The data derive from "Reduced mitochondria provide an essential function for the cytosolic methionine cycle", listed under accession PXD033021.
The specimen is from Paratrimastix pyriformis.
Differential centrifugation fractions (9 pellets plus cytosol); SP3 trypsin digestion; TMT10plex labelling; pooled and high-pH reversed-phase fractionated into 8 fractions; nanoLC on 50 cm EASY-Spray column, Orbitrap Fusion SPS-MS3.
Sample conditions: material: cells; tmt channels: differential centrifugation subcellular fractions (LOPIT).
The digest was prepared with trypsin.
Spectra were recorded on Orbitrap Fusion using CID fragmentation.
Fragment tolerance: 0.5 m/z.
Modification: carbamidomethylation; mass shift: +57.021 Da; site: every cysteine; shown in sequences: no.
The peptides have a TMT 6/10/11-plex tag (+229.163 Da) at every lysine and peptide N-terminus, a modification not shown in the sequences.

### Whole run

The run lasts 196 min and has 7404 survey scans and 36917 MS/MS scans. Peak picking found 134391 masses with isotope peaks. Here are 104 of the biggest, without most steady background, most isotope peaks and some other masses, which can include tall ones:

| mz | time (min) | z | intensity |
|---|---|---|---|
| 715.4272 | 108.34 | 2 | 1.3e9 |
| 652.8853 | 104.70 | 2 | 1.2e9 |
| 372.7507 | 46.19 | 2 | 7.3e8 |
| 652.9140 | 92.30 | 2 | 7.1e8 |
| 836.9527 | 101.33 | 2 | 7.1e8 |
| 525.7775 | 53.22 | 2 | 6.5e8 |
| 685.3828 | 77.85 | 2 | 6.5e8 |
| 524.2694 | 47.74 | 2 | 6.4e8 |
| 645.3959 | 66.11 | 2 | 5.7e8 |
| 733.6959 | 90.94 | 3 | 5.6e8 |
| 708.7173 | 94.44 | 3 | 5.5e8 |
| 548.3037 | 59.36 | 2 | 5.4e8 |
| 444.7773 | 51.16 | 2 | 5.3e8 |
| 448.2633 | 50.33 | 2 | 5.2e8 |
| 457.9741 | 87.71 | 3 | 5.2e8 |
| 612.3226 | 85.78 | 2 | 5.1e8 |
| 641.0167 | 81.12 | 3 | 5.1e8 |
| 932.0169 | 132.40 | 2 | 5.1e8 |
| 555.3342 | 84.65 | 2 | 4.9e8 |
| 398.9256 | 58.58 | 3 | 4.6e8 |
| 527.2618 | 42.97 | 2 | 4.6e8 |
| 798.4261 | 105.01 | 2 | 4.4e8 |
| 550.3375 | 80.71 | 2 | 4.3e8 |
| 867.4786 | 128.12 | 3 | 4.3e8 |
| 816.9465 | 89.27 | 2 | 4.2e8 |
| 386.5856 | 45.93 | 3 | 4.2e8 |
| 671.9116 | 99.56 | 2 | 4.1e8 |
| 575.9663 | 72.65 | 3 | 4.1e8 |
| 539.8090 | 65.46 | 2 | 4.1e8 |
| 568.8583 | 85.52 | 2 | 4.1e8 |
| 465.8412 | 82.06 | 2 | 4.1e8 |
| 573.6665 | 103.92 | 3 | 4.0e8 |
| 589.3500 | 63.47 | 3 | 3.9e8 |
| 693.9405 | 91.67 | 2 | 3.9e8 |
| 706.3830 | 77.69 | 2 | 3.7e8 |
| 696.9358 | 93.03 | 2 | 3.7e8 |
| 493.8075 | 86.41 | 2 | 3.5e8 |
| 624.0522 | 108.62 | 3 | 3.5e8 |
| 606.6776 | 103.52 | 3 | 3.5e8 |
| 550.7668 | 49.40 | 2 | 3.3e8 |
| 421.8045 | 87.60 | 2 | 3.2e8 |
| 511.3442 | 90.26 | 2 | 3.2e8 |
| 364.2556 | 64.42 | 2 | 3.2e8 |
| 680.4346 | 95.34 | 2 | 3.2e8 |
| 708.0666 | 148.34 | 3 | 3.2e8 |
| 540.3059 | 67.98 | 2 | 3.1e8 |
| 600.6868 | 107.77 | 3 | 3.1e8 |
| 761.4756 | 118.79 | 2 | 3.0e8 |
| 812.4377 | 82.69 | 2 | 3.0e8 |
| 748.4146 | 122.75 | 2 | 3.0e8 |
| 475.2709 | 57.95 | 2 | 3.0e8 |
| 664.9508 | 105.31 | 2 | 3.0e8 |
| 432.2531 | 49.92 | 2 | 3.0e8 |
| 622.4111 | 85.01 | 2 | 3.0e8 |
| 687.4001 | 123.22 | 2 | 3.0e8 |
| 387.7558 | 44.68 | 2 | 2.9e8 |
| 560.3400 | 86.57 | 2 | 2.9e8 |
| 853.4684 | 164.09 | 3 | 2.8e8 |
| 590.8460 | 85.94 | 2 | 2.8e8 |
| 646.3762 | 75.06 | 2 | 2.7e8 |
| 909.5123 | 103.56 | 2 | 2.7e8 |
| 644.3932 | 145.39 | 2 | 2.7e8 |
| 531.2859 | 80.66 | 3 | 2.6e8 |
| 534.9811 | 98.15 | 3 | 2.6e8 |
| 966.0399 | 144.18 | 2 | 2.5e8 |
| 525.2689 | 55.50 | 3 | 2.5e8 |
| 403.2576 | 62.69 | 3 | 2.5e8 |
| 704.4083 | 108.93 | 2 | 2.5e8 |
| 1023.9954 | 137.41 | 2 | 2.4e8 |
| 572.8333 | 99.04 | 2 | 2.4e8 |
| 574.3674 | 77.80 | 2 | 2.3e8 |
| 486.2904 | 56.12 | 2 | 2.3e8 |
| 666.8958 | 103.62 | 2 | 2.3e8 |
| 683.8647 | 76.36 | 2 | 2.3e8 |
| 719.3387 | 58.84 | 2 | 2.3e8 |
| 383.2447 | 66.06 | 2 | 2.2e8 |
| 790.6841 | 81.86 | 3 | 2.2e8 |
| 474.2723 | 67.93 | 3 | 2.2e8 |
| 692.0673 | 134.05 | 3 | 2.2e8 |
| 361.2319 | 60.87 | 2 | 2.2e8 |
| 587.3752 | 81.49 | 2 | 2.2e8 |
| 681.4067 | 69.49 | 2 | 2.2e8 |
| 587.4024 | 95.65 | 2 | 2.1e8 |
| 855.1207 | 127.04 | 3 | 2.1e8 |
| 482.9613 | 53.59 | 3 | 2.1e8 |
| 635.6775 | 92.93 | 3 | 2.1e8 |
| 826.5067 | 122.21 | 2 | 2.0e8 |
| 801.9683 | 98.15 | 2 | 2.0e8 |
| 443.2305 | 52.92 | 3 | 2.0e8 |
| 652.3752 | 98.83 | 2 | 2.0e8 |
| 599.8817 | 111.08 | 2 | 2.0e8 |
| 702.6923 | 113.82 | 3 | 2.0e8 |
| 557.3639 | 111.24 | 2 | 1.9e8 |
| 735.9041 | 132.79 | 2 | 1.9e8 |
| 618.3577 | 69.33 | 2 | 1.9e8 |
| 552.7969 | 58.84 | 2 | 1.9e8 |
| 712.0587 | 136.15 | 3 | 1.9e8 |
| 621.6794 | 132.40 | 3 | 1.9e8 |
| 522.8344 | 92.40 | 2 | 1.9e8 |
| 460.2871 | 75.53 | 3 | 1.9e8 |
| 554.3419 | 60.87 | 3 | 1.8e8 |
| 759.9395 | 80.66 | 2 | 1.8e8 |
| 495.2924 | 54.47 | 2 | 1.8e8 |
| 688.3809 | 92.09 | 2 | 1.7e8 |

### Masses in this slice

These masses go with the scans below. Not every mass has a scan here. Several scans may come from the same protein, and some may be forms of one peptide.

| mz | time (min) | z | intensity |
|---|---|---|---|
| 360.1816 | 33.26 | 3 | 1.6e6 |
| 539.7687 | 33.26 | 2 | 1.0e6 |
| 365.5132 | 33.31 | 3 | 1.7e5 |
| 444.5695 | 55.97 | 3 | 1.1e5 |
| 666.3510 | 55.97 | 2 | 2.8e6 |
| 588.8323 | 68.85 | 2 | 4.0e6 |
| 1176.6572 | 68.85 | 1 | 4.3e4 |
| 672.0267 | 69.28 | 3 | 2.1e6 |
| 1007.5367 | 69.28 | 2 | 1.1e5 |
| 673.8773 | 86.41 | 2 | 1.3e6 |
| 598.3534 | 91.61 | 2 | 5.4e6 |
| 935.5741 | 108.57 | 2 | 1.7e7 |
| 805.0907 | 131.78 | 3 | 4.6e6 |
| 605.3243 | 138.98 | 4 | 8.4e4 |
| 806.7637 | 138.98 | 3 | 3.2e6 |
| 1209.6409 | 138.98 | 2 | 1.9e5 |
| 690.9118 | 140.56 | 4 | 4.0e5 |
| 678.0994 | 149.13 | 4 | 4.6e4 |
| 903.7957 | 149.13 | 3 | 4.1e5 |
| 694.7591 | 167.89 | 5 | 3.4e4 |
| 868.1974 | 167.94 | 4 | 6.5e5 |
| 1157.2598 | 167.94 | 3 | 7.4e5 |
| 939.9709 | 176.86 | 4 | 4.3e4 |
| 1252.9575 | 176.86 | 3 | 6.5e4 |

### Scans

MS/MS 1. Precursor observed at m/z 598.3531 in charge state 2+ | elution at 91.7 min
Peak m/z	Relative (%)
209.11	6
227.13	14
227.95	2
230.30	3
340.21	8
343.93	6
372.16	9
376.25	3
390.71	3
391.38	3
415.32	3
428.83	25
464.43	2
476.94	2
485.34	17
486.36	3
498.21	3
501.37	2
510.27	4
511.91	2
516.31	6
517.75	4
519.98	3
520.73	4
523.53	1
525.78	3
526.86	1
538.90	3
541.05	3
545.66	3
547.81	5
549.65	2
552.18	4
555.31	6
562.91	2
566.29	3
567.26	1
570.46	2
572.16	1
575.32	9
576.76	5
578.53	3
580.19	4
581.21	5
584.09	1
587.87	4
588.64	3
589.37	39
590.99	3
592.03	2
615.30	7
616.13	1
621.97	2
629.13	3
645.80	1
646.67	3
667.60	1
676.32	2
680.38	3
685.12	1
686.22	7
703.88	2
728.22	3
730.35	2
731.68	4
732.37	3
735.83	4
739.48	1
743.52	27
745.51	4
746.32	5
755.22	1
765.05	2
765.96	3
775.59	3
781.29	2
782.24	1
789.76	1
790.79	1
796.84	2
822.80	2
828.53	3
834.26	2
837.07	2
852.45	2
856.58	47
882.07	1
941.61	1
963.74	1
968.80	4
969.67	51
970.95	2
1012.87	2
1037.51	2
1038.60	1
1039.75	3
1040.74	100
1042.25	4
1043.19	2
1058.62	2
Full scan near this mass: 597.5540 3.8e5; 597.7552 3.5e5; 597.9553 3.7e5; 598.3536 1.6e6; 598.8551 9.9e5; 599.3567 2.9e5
Best hit: NATVAGLLAH, very strong
Assigned peaks: y2 227.13, y3 340.21, y5 510.27, y7 680.38, y9 852.45, b2 415.32, b3 516.31, b4 615.30, b6 743.52, b7 856.58, b8 969.67, b9 1040.74, y2-H2O 209.11, b3-H2O 498.21, p-H2O++ 589.37, b4 M+1 616.13

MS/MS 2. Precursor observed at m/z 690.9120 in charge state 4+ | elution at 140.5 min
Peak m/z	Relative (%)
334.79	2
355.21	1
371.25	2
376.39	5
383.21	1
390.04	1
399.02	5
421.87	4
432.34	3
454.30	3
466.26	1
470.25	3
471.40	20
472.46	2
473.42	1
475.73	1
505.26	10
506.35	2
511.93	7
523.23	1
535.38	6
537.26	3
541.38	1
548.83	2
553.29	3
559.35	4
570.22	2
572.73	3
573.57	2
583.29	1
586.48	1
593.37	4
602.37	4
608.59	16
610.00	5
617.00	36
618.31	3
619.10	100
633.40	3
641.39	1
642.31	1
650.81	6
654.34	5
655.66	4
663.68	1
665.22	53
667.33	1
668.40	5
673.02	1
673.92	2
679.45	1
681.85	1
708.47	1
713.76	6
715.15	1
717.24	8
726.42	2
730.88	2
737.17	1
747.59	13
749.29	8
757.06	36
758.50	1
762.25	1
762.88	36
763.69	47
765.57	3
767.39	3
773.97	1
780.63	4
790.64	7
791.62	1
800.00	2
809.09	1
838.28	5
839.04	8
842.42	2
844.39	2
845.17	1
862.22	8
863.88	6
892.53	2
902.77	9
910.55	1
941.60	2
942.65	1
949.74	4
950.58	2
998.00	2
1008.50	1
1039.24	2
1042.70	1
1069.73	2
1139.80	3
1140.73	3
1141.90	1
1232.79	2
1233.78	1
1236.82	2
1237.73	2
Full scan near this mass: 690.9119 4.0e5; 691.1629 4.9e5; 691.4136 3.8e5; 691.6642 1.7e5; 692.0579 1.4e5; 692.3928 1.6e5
Best hit: LAQLAHPLAALPVPPGFALTVAAHR, very strong
Assigned peaks: y4 454.30, y5 553.29, y6 654.34, y7 767.39, y11 1139.80, y12++ 619.10, y13++ 668.40, y19++ 949.74, b5 726.42, b6++ 432.34, b10++ 608.59, b11++ 665.22, b13++ 762.88, y5-H2O 535.38, y7-H2O 749.29

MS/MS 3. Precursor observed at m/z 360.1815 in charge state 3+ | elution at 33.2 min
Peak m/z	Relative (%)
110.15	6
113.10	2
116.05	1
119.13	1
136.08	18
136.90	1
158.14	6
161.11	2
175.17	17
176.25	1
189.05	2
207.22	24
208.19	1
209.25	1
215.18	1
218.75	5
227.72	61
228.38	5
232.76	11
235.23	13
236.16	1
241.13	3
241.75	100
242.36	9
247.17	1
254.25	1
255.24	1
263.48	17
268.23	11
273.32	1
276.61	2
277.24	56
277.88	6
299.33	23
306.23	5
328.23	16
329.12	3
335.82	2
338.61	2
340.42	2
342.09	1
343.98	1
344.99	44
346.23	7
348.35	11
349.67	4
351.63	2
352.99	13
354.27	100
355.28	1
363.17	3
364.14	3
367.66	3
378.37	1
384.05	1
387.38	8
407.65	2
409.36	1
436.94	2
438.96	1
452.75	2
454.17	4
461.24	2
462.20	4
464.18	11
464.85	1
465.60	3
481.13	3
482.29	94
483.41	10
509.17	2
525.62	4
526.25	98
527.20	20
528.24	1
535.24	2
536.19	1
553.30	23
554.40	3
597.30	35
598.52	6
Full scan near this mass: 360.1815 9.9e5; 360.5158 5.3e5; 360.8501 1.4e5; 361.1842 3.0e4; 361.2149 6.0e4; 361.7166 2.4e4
Best hit: DHAYGMR, very strong
Assigned peaks: y1 175.17, y2 306.23, y3 363.17, y4 526.25, y4++ 263.48, y5 597.30, y5++ 299.33, y6++ 367.66, b2 482.29, b2++ 241.75, b3 553.30, b3++ 277.24, b5++ 387.38, y1-NH3 158.14, b2-H2O 464.18, p-H2O+++ 354.27, imm. H 110.15, imm. Y 136.08, b2 M+1 483.41, y4 M+1 527.20, b3 M+1 554.40

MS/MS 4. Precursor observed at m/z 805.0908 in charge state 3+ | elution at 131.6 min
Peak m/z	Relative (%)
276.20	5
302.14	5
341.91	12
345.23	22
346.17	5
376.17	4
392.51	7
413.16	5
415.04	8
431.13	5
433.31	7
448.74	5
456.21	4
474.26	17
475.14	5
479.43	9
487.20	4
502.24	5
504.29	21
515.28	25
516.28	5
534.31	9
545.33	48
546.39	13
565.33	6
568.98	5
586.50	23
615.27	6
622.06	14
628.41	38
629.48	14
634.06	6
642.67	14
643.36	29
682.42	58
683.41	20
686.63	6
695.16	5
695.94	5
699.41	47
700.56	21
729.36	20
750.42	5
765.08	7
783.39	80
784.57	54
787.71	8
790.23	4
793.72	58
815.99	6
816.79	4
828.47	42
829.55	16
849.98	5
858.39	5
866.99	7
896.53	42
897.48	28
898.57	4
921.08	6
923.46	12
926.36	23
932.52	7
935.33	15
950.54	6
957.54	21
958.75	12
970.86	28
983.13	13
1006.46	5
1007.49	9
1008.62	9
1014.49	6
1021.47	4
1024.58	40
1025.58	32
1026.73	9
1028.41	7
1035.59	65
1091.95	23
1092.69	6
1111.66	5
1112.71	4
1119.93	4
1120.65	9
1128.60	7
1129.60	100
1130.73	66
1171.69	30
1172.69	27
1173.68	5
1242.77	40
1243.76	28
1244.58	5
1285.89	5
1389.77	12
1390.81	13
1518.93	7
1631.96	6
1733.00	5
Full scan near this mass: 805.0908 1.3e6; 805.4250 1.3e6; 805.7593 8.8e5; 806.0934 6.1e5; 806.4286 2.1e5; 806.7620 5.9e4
Best hit: EGVLAEEGDLFQLTHAELGR, very strong
Assigned peaks: y3 345.23, y4 474.26, y5 545.33, y6 682.42, y6++ 341.91, y7 783.39, y8 896.53, y8++ 448.74, y9 1024.58, y10 1171.69, y10++ 586.50, y13++ 729.36, y14++ 793.72, b3 515.28, b4 628.41, b5 699.41, b6 828.47, b7 957.54, b7++ 479.43, b8 1014.49, b9 1129.60, b10 1242.77, b10++ 622.06, b11 1389.77, b13++ 815.99, b15++ 935.33, b16++ 970.86, b18++ 1091.95, y4-H2O 456.21, y9-NH3 1007.49, b12-H2O++ 750.42, y4 M+1 475.14, b3 M+1 516.28, y5 M+1 546.39, b4 M+1 629.48, y6 M+1 683.41, b6 M+1 829.55, y8 M+1 897.48, y9 M+1 1025.58, b9 M+1 1130.73, y10 M+1 1172.69, b10 M+1 1243.76, b11 M+1 1390.81

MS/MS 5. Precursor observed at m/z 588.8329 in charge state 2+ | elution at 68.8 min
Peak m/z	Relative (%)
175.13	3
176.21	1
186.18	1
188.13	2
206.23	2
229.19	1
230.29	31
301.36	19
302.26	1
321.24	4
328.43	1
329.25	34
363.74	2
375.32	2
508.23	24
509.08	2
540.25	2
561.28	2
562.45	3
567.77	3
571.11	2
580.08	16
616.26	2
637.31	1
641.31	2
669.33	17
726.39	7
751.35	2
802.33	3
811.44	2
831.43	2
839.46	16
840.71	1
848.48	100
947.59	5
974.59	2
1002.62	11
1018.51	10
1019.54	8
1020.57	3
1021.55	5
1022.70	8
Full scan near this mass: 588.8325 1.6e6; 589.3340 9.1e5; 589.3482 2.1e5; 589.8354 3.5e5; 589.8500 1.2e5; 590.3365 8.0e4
Best hit: VPNEGLYR, very strong
Assigned peaks: y1 175.13, y4 508.23, y7 848.48, b1 329.25, b4 669.33, b5 726.39, b6 839.46, b7 1002.62, y2-NH3 321.24, a1 301.36, a4 641.31, a6 811.44, p-H2O++ 580.08, y4 M+1 509.08

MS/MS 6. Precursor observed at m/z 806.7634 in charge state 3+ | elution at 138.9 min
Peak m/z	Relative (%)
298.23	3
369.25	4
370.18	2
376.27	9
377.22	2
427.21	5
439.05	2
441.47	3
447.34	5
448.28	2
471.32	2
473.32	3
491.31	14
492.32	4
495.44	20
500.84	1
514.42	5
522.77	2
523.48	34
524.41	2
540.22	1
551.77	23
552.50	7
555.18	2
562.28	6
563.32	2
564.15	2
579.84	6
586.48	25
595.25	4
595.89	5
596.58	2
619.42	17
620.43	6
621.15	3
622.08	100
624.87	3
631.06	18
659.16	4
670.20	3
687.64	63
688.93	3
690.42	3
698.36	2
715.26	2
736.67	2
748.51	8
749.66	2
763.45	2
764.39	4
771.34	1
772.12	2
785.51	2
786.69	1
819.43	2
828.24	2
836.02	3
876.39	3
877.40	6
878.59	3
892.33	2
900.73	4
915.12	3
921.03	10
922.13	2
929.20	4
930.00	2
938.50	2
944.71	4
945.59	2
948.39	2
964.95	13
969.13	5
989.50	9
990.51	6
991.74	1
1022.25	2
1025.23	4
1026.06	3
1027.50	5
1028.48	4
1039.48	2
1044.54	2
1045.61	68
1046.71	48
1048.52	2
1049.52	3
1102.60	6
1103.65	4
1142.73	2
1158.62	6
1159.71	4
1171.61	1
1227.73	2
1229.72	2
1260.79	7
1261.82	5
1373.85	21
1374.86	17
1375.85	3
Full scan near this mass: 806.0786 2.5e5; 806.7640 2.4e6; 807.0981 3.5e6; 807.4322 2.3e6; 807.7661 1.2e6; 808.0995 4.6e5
Best hit: SGVWCGIISALPAEEGADK, very strong
Assigned peaks: y1 376.27, y2 491.31, y3 562.28, y4 619.42, y5 748.51, y6 877.40, y8 1045.61, y8++ 523.48, y9 1158.62, y9++ 579.84, y10 1229.72, b6 876.39, b7 989.50, b7++ 495.44, b8 1102.60, b8++ 551.77, b10 1260.79, b10++ 631.06, b11 1373.85, b11++ 687.64, b14++ 836.02, y8-H2O 1027.50, b9-H2O++ 586.48, b10-H2O++ 622.08, y1 M+1 377.22, y2 M+1 492.32, y3 M+1 563.32, y4 M+1 620.43, y5 M+1 749.66, y6 M+1 878.59, b7 M+1 990.51, y8 M+1 1046.71, b8 M+1 1103.65, y9 M+1 1159.71, b10 M+1 1261.82, b11 M+1 1374.86

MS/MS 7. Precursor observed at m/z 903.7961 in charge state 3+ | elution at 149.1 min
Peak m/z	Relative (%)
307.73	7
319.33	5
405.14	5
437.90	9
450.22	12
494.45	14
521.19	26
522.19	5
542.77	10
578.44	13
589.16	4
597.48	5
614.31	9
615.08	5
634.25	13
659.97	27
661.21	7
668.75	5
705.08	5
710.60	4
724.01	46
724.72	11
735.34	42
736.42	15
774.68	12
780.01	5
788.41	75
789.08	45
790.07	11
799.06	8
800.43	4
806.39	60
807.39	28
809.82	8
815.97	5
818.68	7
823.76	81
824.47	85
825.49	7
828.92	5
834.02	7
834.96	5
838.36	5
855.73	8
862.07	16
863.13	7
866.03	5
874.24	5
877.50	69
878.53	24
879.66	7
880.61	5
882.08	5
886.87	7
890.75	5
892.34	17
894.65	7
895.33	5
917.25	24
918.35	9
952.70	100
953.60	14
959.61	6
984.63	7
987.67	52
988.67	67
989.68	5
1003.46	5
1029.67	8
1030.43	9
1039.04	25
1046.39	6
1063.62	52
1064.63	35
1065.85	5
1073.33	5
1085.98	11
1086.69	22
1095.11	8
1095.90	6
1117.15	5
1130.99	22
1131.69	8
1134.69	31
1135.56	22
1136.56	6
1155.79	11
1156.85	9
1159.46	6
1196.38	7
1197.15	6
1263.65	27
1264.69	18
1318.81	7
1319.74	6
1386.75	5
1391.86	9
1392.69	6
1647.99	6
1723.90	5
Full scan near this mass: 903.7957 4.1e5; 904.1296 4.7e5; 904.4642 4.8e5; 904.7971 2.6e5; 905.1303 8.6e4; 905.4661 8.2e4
Best hit: RLDEMLPAYQEAWAATIAMSGR, very strong
Assigned peaks: y3 319.33, y4 450.22, y5 521.19, y6 634.25, y7 735.34, y8 806.39, y9 877.50, y10 1063.62, y11 1134.69, y12 1263.65, y13 1391.86, y16++ 862.07, b3 614.31, b3++ 307.73, b5++ 437.90, b6 987.67, b6++ 494.45, b7++ 542.77, b8 1155.79, b8++ 578.44, b9 1318.81, b9++ 659.97, b10++ 724.01, b11++ 788.41, b12++ 823.76, b13++ 917.25, b14++ 952.70, b17++ 1095.11, b18++ 1130.99, b19++ 1196.38, b3-NH3 597.48, b16-H2O++ 1029.67, y5 M+1 522.19, y7 M+1 736.42, y8 M+1 807.39, y9 M+1 878.53, y10 M+1 1064.63, y11 M+1 1135.56, b8 M+1 1156.85, y12 M+1 1264.69, b9 M+1 1319.74, y13 M+1 1392.69

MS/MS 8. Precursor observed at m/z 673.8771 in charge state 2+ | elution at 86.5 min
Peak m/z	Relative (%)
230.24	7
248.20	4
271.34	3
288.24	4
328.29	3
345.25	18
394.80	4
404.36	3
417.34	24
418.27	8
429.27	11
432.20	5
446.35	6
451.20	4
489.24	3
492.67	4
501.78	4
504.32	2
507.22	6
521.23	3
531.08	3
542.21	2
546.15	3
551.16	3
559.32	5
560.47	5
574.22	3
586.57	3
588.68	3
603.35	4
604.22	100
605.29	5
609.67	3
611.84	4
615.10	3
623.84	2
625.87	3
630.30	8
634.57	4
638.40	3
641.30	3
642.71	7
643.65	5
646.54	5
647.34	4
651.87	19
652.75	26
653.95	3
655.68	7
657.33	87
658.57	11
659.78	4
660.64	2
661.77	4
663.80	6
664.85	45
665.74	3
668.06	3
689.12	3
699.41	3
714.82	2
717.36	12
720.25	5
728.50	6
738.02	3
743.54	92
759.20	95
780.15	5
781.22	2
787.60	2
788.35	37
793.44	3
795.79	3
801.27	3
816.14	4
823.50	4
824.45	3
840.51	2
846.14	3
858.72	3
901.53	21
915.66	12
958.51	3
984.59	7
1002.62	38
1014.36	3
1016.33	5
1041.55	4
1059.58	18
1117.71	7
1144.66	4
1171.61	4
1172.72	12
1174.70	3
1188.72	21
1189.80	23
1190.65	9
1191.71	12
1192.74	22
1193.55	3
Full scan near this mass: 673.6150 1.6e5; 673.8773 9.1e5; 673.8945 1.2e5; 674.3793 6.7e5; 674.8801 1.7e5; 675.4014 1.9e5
Best hit: DSGDIAITGIR, very strong
Assigned peaks: y2 288.24, y4 446.35, y5 559.32, y6 630.30, y7 743.54, y9 915.66, y10 1002.62, b2 432.20, b3 489.24, b4 604.22, b5 717.36, b6 788.35, b7 901.53, b9 1059.58, b10 1172.72, y4-NH3 429.27, y8-H2O 840.51, b5-H2O 699.41, b9-H2O 1041.55, a2 404.36, b1 or y3 345.25, p-H2O++ 664.85, b4 M+1 605.29

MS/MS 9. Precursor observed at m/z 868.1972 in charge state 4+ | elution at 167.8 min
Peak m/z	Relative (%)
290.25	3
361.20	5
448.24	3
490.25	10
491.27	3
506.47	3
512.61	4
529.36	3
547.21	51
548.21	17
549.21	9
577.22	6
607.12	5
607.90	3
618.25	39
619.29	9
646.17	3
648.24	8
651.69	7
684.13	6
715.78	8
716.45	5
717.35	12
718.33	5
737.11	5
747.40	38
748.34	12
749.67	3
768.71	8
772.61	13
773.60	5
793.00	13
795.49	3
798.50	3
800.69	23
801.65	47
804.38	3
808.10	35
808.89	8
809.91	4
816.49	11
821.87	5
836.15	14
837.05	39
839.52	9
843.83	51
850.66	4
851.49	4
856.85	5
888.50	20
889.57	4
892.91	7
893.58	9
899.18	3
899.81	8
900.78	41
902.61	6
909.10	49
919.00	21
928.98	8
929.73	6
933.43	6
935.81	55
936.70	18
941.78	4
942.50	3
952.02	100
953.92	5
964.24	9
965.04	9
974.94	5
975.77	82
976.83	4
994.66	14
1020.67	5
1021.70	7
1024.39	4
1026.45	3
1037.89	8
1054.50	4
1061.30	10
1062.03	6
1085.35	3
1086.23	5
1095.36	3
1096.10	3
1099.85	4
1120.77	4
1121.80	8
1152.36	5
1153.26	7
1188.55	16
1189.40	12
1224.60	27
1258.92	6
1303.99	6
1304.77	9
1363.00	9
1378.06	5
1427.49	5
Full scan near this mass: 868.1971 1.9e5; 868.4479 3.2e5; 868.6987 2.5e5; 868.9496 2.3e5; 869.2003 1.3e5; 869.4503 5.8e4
Best hit: FAEAVPEGSLAELAALAPSHLAACFVAGEADR, very strong
Assigned peaks: y2 290.25, y3 361.20, y4 490.25, y5 547.21, y6 618.25, y7 717.35, y9 1024.39, y10 1095.36, y17++ 892.91, y19++ 964.24, y20++ 1020.67, y22++ 1120.77, b2 448.24, b3 577.22, b4 648.24, b5 747.40, b13++ 772.61, b16++ 899.81, b17++ 935.81, b20++ 1096.10, b22++ 1188.55, y26-H2O++ 1304.77, a6 816.49, b14++ or y24-H2O+++ 808.10, y4 M+1 491.27, y5 M+1 548.21, y6 M+1 619.29, y7 M+1 718.33, b5 M+1 748.34

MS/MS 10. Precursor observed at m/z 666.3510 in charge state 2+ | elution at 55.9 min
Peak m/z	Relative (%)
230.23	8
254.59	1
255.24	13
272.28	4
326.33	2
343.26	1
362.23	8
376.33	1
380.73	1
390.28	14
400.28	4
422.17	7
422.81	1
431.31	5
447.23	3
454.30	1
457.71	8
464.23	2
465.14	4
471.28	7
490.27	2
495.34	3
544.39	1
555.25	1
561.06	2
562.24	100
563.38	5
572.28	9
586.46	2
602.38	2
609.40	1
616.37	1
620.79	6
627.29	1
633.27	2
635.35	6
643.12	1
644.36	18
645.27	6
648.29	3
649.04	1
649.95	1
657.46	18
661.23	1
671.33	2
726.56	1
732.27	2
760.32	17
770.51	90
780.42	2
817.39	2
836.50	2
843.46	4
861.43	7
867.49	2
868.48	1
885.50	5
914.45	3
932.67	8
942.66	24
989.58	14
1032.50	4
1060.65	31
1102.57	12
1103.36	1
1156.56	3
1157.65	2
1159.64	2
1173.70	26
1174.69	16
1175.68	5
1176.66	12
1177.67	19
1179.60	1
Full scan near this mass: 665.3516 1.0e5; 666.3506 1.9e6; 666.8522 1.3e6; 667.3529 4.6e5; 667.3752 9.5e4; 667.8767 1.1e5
Best hit: CGDVVTAGAPR, very strong
Assigned peaks: y2 272.28, y4 400.28, y5 471.28, y6 572.28, y8 770.51, y9 885.50, y10 942.66, b1 390.28, b2 447.23, b3 562.24, b5 760.32, b6 861.43, b7 932.67, b8 989.58, b9 1060.65, y2-NH3 255.24, b4-NH3 644.36, b6-H2O 843.46, b7-H2O 914.45, a1 362.23, a4 633.27, a9 1032.50, p-H2O++ 657.46, b3 M+1 563.38, b4-NH3 M+1 645.27

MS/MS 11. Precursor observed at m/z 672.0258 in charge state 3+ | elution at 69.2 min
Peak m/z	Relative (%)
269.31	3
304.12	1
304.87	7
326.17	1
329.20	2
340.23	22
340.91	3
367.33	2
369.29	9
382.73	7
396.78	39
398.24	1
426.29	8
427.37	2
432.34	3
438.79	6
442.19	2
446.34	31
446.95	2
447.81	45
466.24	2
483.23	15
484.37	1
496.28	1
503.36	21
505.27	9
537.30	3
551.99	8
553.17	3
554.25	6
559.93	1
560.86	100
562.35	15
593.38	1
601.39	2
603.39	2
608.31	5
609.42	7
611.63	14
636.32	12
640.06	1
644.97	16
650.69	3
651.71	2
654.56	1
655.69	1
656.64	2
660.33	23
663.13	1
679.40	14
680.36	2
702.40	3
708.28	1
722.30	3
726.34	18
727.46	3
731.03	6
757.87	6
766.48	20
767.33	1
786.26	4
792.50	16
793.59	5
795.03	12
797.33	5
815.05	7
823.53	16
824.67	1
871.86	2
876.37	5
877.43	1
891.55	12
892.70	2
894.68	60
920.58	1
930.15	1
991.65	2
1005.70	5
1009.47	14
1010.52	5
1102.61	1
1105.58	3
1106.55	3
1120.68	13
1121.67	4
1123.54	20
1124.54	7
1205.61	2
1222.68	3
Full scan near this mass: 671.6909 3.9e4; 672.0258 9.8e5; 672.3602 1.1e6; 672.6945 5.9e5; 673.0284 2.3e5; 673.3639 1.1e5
Best hit: HVAAALVNDPAN(+0.98)GAGGPPR, very strong
Assigned peaks: y3 369.29, y4 426.29, y5 483.23, y6 554.25, y8 726.34, y9 797.33, y10++ 447.81, y11 1009.47, y11++ 505.27, y12 1123.54, y12++ 562.35, y13 1222.68, y13++ 611.63, b1 367.33, b3++ 269.31, b4 608.31, b4++ 304.87, b5 679.40, b5++ 340.23, b6 792.50, b6++ 396.78, b7 891.55, b7++ 446.34, b8 1005.70, b8++ 503.36, b9 1120.68, b9++ 560.86, b10++ 609.42, b11++ 644.97, b12++ 702.40, b14++ 766.48, b15++ 795.03, b16++ 823.53, y13-NH3 1205.61, b9-H2O++ 551.99, b11-NH3++ or b11-H2O++ 636.32, y4 M+1 427.37, y5 M+1 484.37, b5 M+1 680.36, y8 M+1 727.46, b6 M+1 793.59, b7 M+1 892.70, y11 M+1 1010.52, b9 M+1 1121.67, y12 M+1 1124.54

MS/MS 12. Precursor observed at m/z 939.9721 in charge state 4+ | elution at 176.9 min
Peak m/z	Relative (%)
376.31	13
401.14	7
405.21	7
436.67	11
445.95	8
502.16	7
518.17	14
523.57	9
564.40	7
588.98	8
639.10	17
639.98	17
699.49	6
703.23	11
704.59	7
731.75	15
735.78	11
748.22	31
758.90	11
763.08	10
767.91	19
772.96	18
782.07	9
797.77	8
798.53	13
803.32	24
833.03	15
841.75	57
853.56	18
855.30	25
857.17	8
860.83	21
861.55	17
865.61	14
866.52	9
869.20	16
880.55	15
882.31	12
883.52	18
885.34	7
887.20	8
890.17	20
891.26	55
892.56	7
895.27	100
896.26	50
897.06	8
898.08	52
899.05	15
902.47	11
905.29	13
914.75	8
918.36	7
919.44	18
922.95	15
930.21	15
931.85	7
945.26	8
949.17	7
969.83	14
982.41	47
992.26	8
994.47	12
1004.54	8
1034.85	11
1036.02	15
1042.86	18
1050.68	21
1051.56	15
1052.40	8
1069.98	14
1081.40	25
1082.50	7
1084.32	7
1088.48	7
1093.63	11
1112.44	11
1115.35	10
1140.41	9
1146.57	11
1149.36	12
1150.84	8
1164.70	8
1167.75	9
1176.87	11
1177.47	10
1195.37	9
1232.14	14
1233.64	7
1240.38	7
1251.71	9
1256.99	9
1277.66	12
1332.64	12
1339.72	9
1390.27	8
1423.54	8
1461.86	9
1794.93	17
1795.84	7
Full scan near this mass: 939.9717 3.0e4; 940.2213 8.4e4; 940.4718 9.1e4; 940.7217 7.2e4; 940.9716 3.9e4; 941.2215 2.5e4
Best hit: EETLTSCNIQEM(+15.99)LPGFVTPLGLSVFDDTIER, very strong
Assigned peaks: y4 518.17, y6 748.22, y7 895.27, y8 994.47, y9 1081.40, y18++ 982.41, y20++ 1112.44, y22++ 1240.38, b5 803.32, b9 1277.66, b12++ 841.75, b13++ 898.08, y10-NH3 1177.47, y11-H2O 1233.64, y7 M+1 896.26, y9 M+1 1082.50

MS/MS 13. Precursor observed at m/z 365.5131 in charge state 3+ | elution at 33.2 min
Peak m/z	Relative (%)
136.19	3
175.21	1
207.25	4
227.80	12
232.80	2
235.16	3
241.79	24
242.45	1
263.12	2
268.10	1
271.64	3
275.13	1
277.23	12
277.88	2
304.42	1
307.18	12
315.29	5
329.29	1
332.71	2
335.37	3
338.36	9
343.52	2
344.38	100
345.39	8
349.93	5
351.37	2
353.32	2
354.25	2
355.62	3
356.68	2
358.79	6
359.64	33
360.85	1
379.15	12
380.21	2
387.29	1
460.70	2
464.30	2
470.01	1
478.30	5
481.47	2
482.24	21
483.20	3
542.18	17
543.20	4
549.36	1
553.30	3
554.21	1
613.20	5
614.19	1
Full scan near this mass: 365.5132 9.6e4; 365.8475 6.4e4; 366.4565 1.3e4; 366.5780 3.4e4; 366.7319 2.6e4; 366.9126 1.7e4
Relative to scan 3, this peptide measures about 15.99 Da heavier. Shared peaks include scan 3's b2, b2++, b3 and b3++. Shifted by that mass, divided by the ion's charge: scan 3's y3 to 379.15, y4 to 542.18, y4++ to 271.64, y5 to 613.20, y5++ to 307.18.
Best hit: DHAYGM(+15.99)R, very strong
Assigned peaks: y3 379.15, y4 542.18, y4++ 271.64, y5 613.20, y5++ 307.18, b2 482.24, b2++ 241.79, b3 553.30, b3++ 277.23, b4++ 358.79, b6++ 460.70, b2-H2O 464.30, p-H2O+++ 359.64, imm. Y 136.19, y3 M+1 380.21, b2 M+1 483.20, y4 M+1 543.20, b3 M+1 554.21, y5 M+1 614.19

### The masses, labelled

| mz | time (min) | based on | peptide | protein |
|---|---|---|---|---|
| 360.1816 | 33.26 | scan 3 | DHAYGMR | Phosphoenolpyruvate synthase (A0ABQ8UQ76) |
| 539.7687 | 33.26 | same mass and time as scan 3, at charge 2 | DHAYGMR | Phosphoenolpyruvate synthase (A0ABQ8UQ76) |
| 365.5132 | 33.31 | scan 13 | DHAYGM(+15.99)R | Phosphoenolpyruvate synthase (A0ABQ8UQ76) |
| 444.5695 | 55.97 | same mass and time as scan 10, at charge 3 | CGDVVTAGAPR | Phosphoenolpyruvate synthase (A0ABQ8UQ76) |
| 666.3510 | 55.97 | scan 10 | CGDVVTAGAPR | Phosphoenolpyruvate synthase (A0ABQ8UQ76) |
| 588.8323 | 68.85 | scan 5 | VPNEGLYR | Phosphoenolpyruvate synthase (A0ABQ8UQ76) |
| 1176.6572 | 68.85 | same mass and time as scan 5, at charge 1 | VPNEGLYR | Phosphoenolpyruvate synthase (A0ABQ8UQ76) |
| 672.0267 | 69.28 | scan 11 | HVAAALVNDPAN(+0.98)GAGGPPR | Phosphoenolpyruvate synthase (A0ABQ8UQ76) |
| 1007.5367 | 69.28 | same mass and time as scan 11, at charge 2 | HVAAALVNDPAN(+0.98)GAGGPPR | Phosphoenolpyruvate synthase (A0ABQ8UQ76) |
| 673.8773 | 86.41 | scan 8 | DSGDIAITGIR | Phosphoenolpyruvate synthase (A0ABQ8UQ76) |
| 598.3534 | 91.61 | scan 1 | NATVAGLLAH | Phosphoenolpyruvate synthase (A0ABQ8UQ76) |
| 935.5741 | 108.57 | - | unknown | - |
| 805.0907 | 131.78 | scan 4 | EGVLAEEGDLFQLTHAELGR | Phosphoenolpyruvate synthase (A0ABQ8UQ76) |
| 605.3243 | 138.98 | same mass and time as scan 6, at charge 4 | SGVWCGIISALPAEEGADK | Phosphoenolpyruvate synthase (A0ABQ8UQ76) |
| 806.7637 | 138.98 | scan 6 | SGVWCGIISALPAEEGADK | Phosphoenolpyruvate synthase (A0ABQ8UQ76) |
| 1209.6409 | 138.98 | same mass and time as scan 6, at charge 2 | SGVWCGIISALPAEEGADK | Phosphoenolpyruvate synthase (A0ABQ8UQ76) |
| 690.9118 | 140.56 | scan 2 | LAQLAHPLAALPVPPGFALTVAAHR | Phosphoenolpyruvate synthase (A0ABQ8UQ76) |
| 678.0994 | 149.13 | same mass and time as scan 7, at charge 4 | RLDEMLPAYQEAWAATIAMSGR | Phosphoenolpyruvate synthase (A0ABQ8UQ76) |
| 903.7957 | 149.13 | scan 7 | RLDEMLPAYQEAWAATIAMSGR | Phosphoenolpyruvate synthase (A0ABQ8UQ76) |
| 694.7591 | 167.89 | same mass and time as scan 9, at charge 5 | FAEAVPEGSLAELAALAPSHLAACFVAGEADR | Phosphoenolpyruvate synthase (A0ABQ8UQ76) |
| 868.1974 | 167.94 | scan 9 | FAEAVPEGSLAELAALAPSHLAACFVAGEADR | Phosphoenolpyruvate synthase (A0ABQ8UQ76) |
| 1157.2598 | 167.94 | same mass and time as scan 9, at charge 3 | FAEAVPEGSLAELAALAPSHLAACFVAGEADR | Phosphoenolpyruvate synthase (A0ABQ8UQ76) |
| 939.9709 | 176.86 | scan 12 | EETLTSCNIQEM(+15.99)LPGFVTPLGLSVFDDTIER | Phosphoenolpyruvate synthase (A0ABQ8UQ76) |
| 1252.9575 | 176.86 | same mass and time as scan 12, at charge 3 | EETLTSCNIQEM(+15.99)LPGFVTPLGLSVFDDTIER | Phosphoenolpyruvate synthase (A0ABQ8UQ76) |

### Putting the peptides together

- Scans 1, 2, 3, 4, 5, 6, 7, 8, 9, 10, 11, 12 and 13: 12 peptides of Phosphoenolpyruvate synthase (PAPYR_4455, A0ABQ8UQ76). These scans cover residues 323-329, 633-657, 1077-1084, 1137-1167, 1216-1226, 1297-1358, 1363-1394, 1560-1579 and 1613-1631 of its 1791 residues.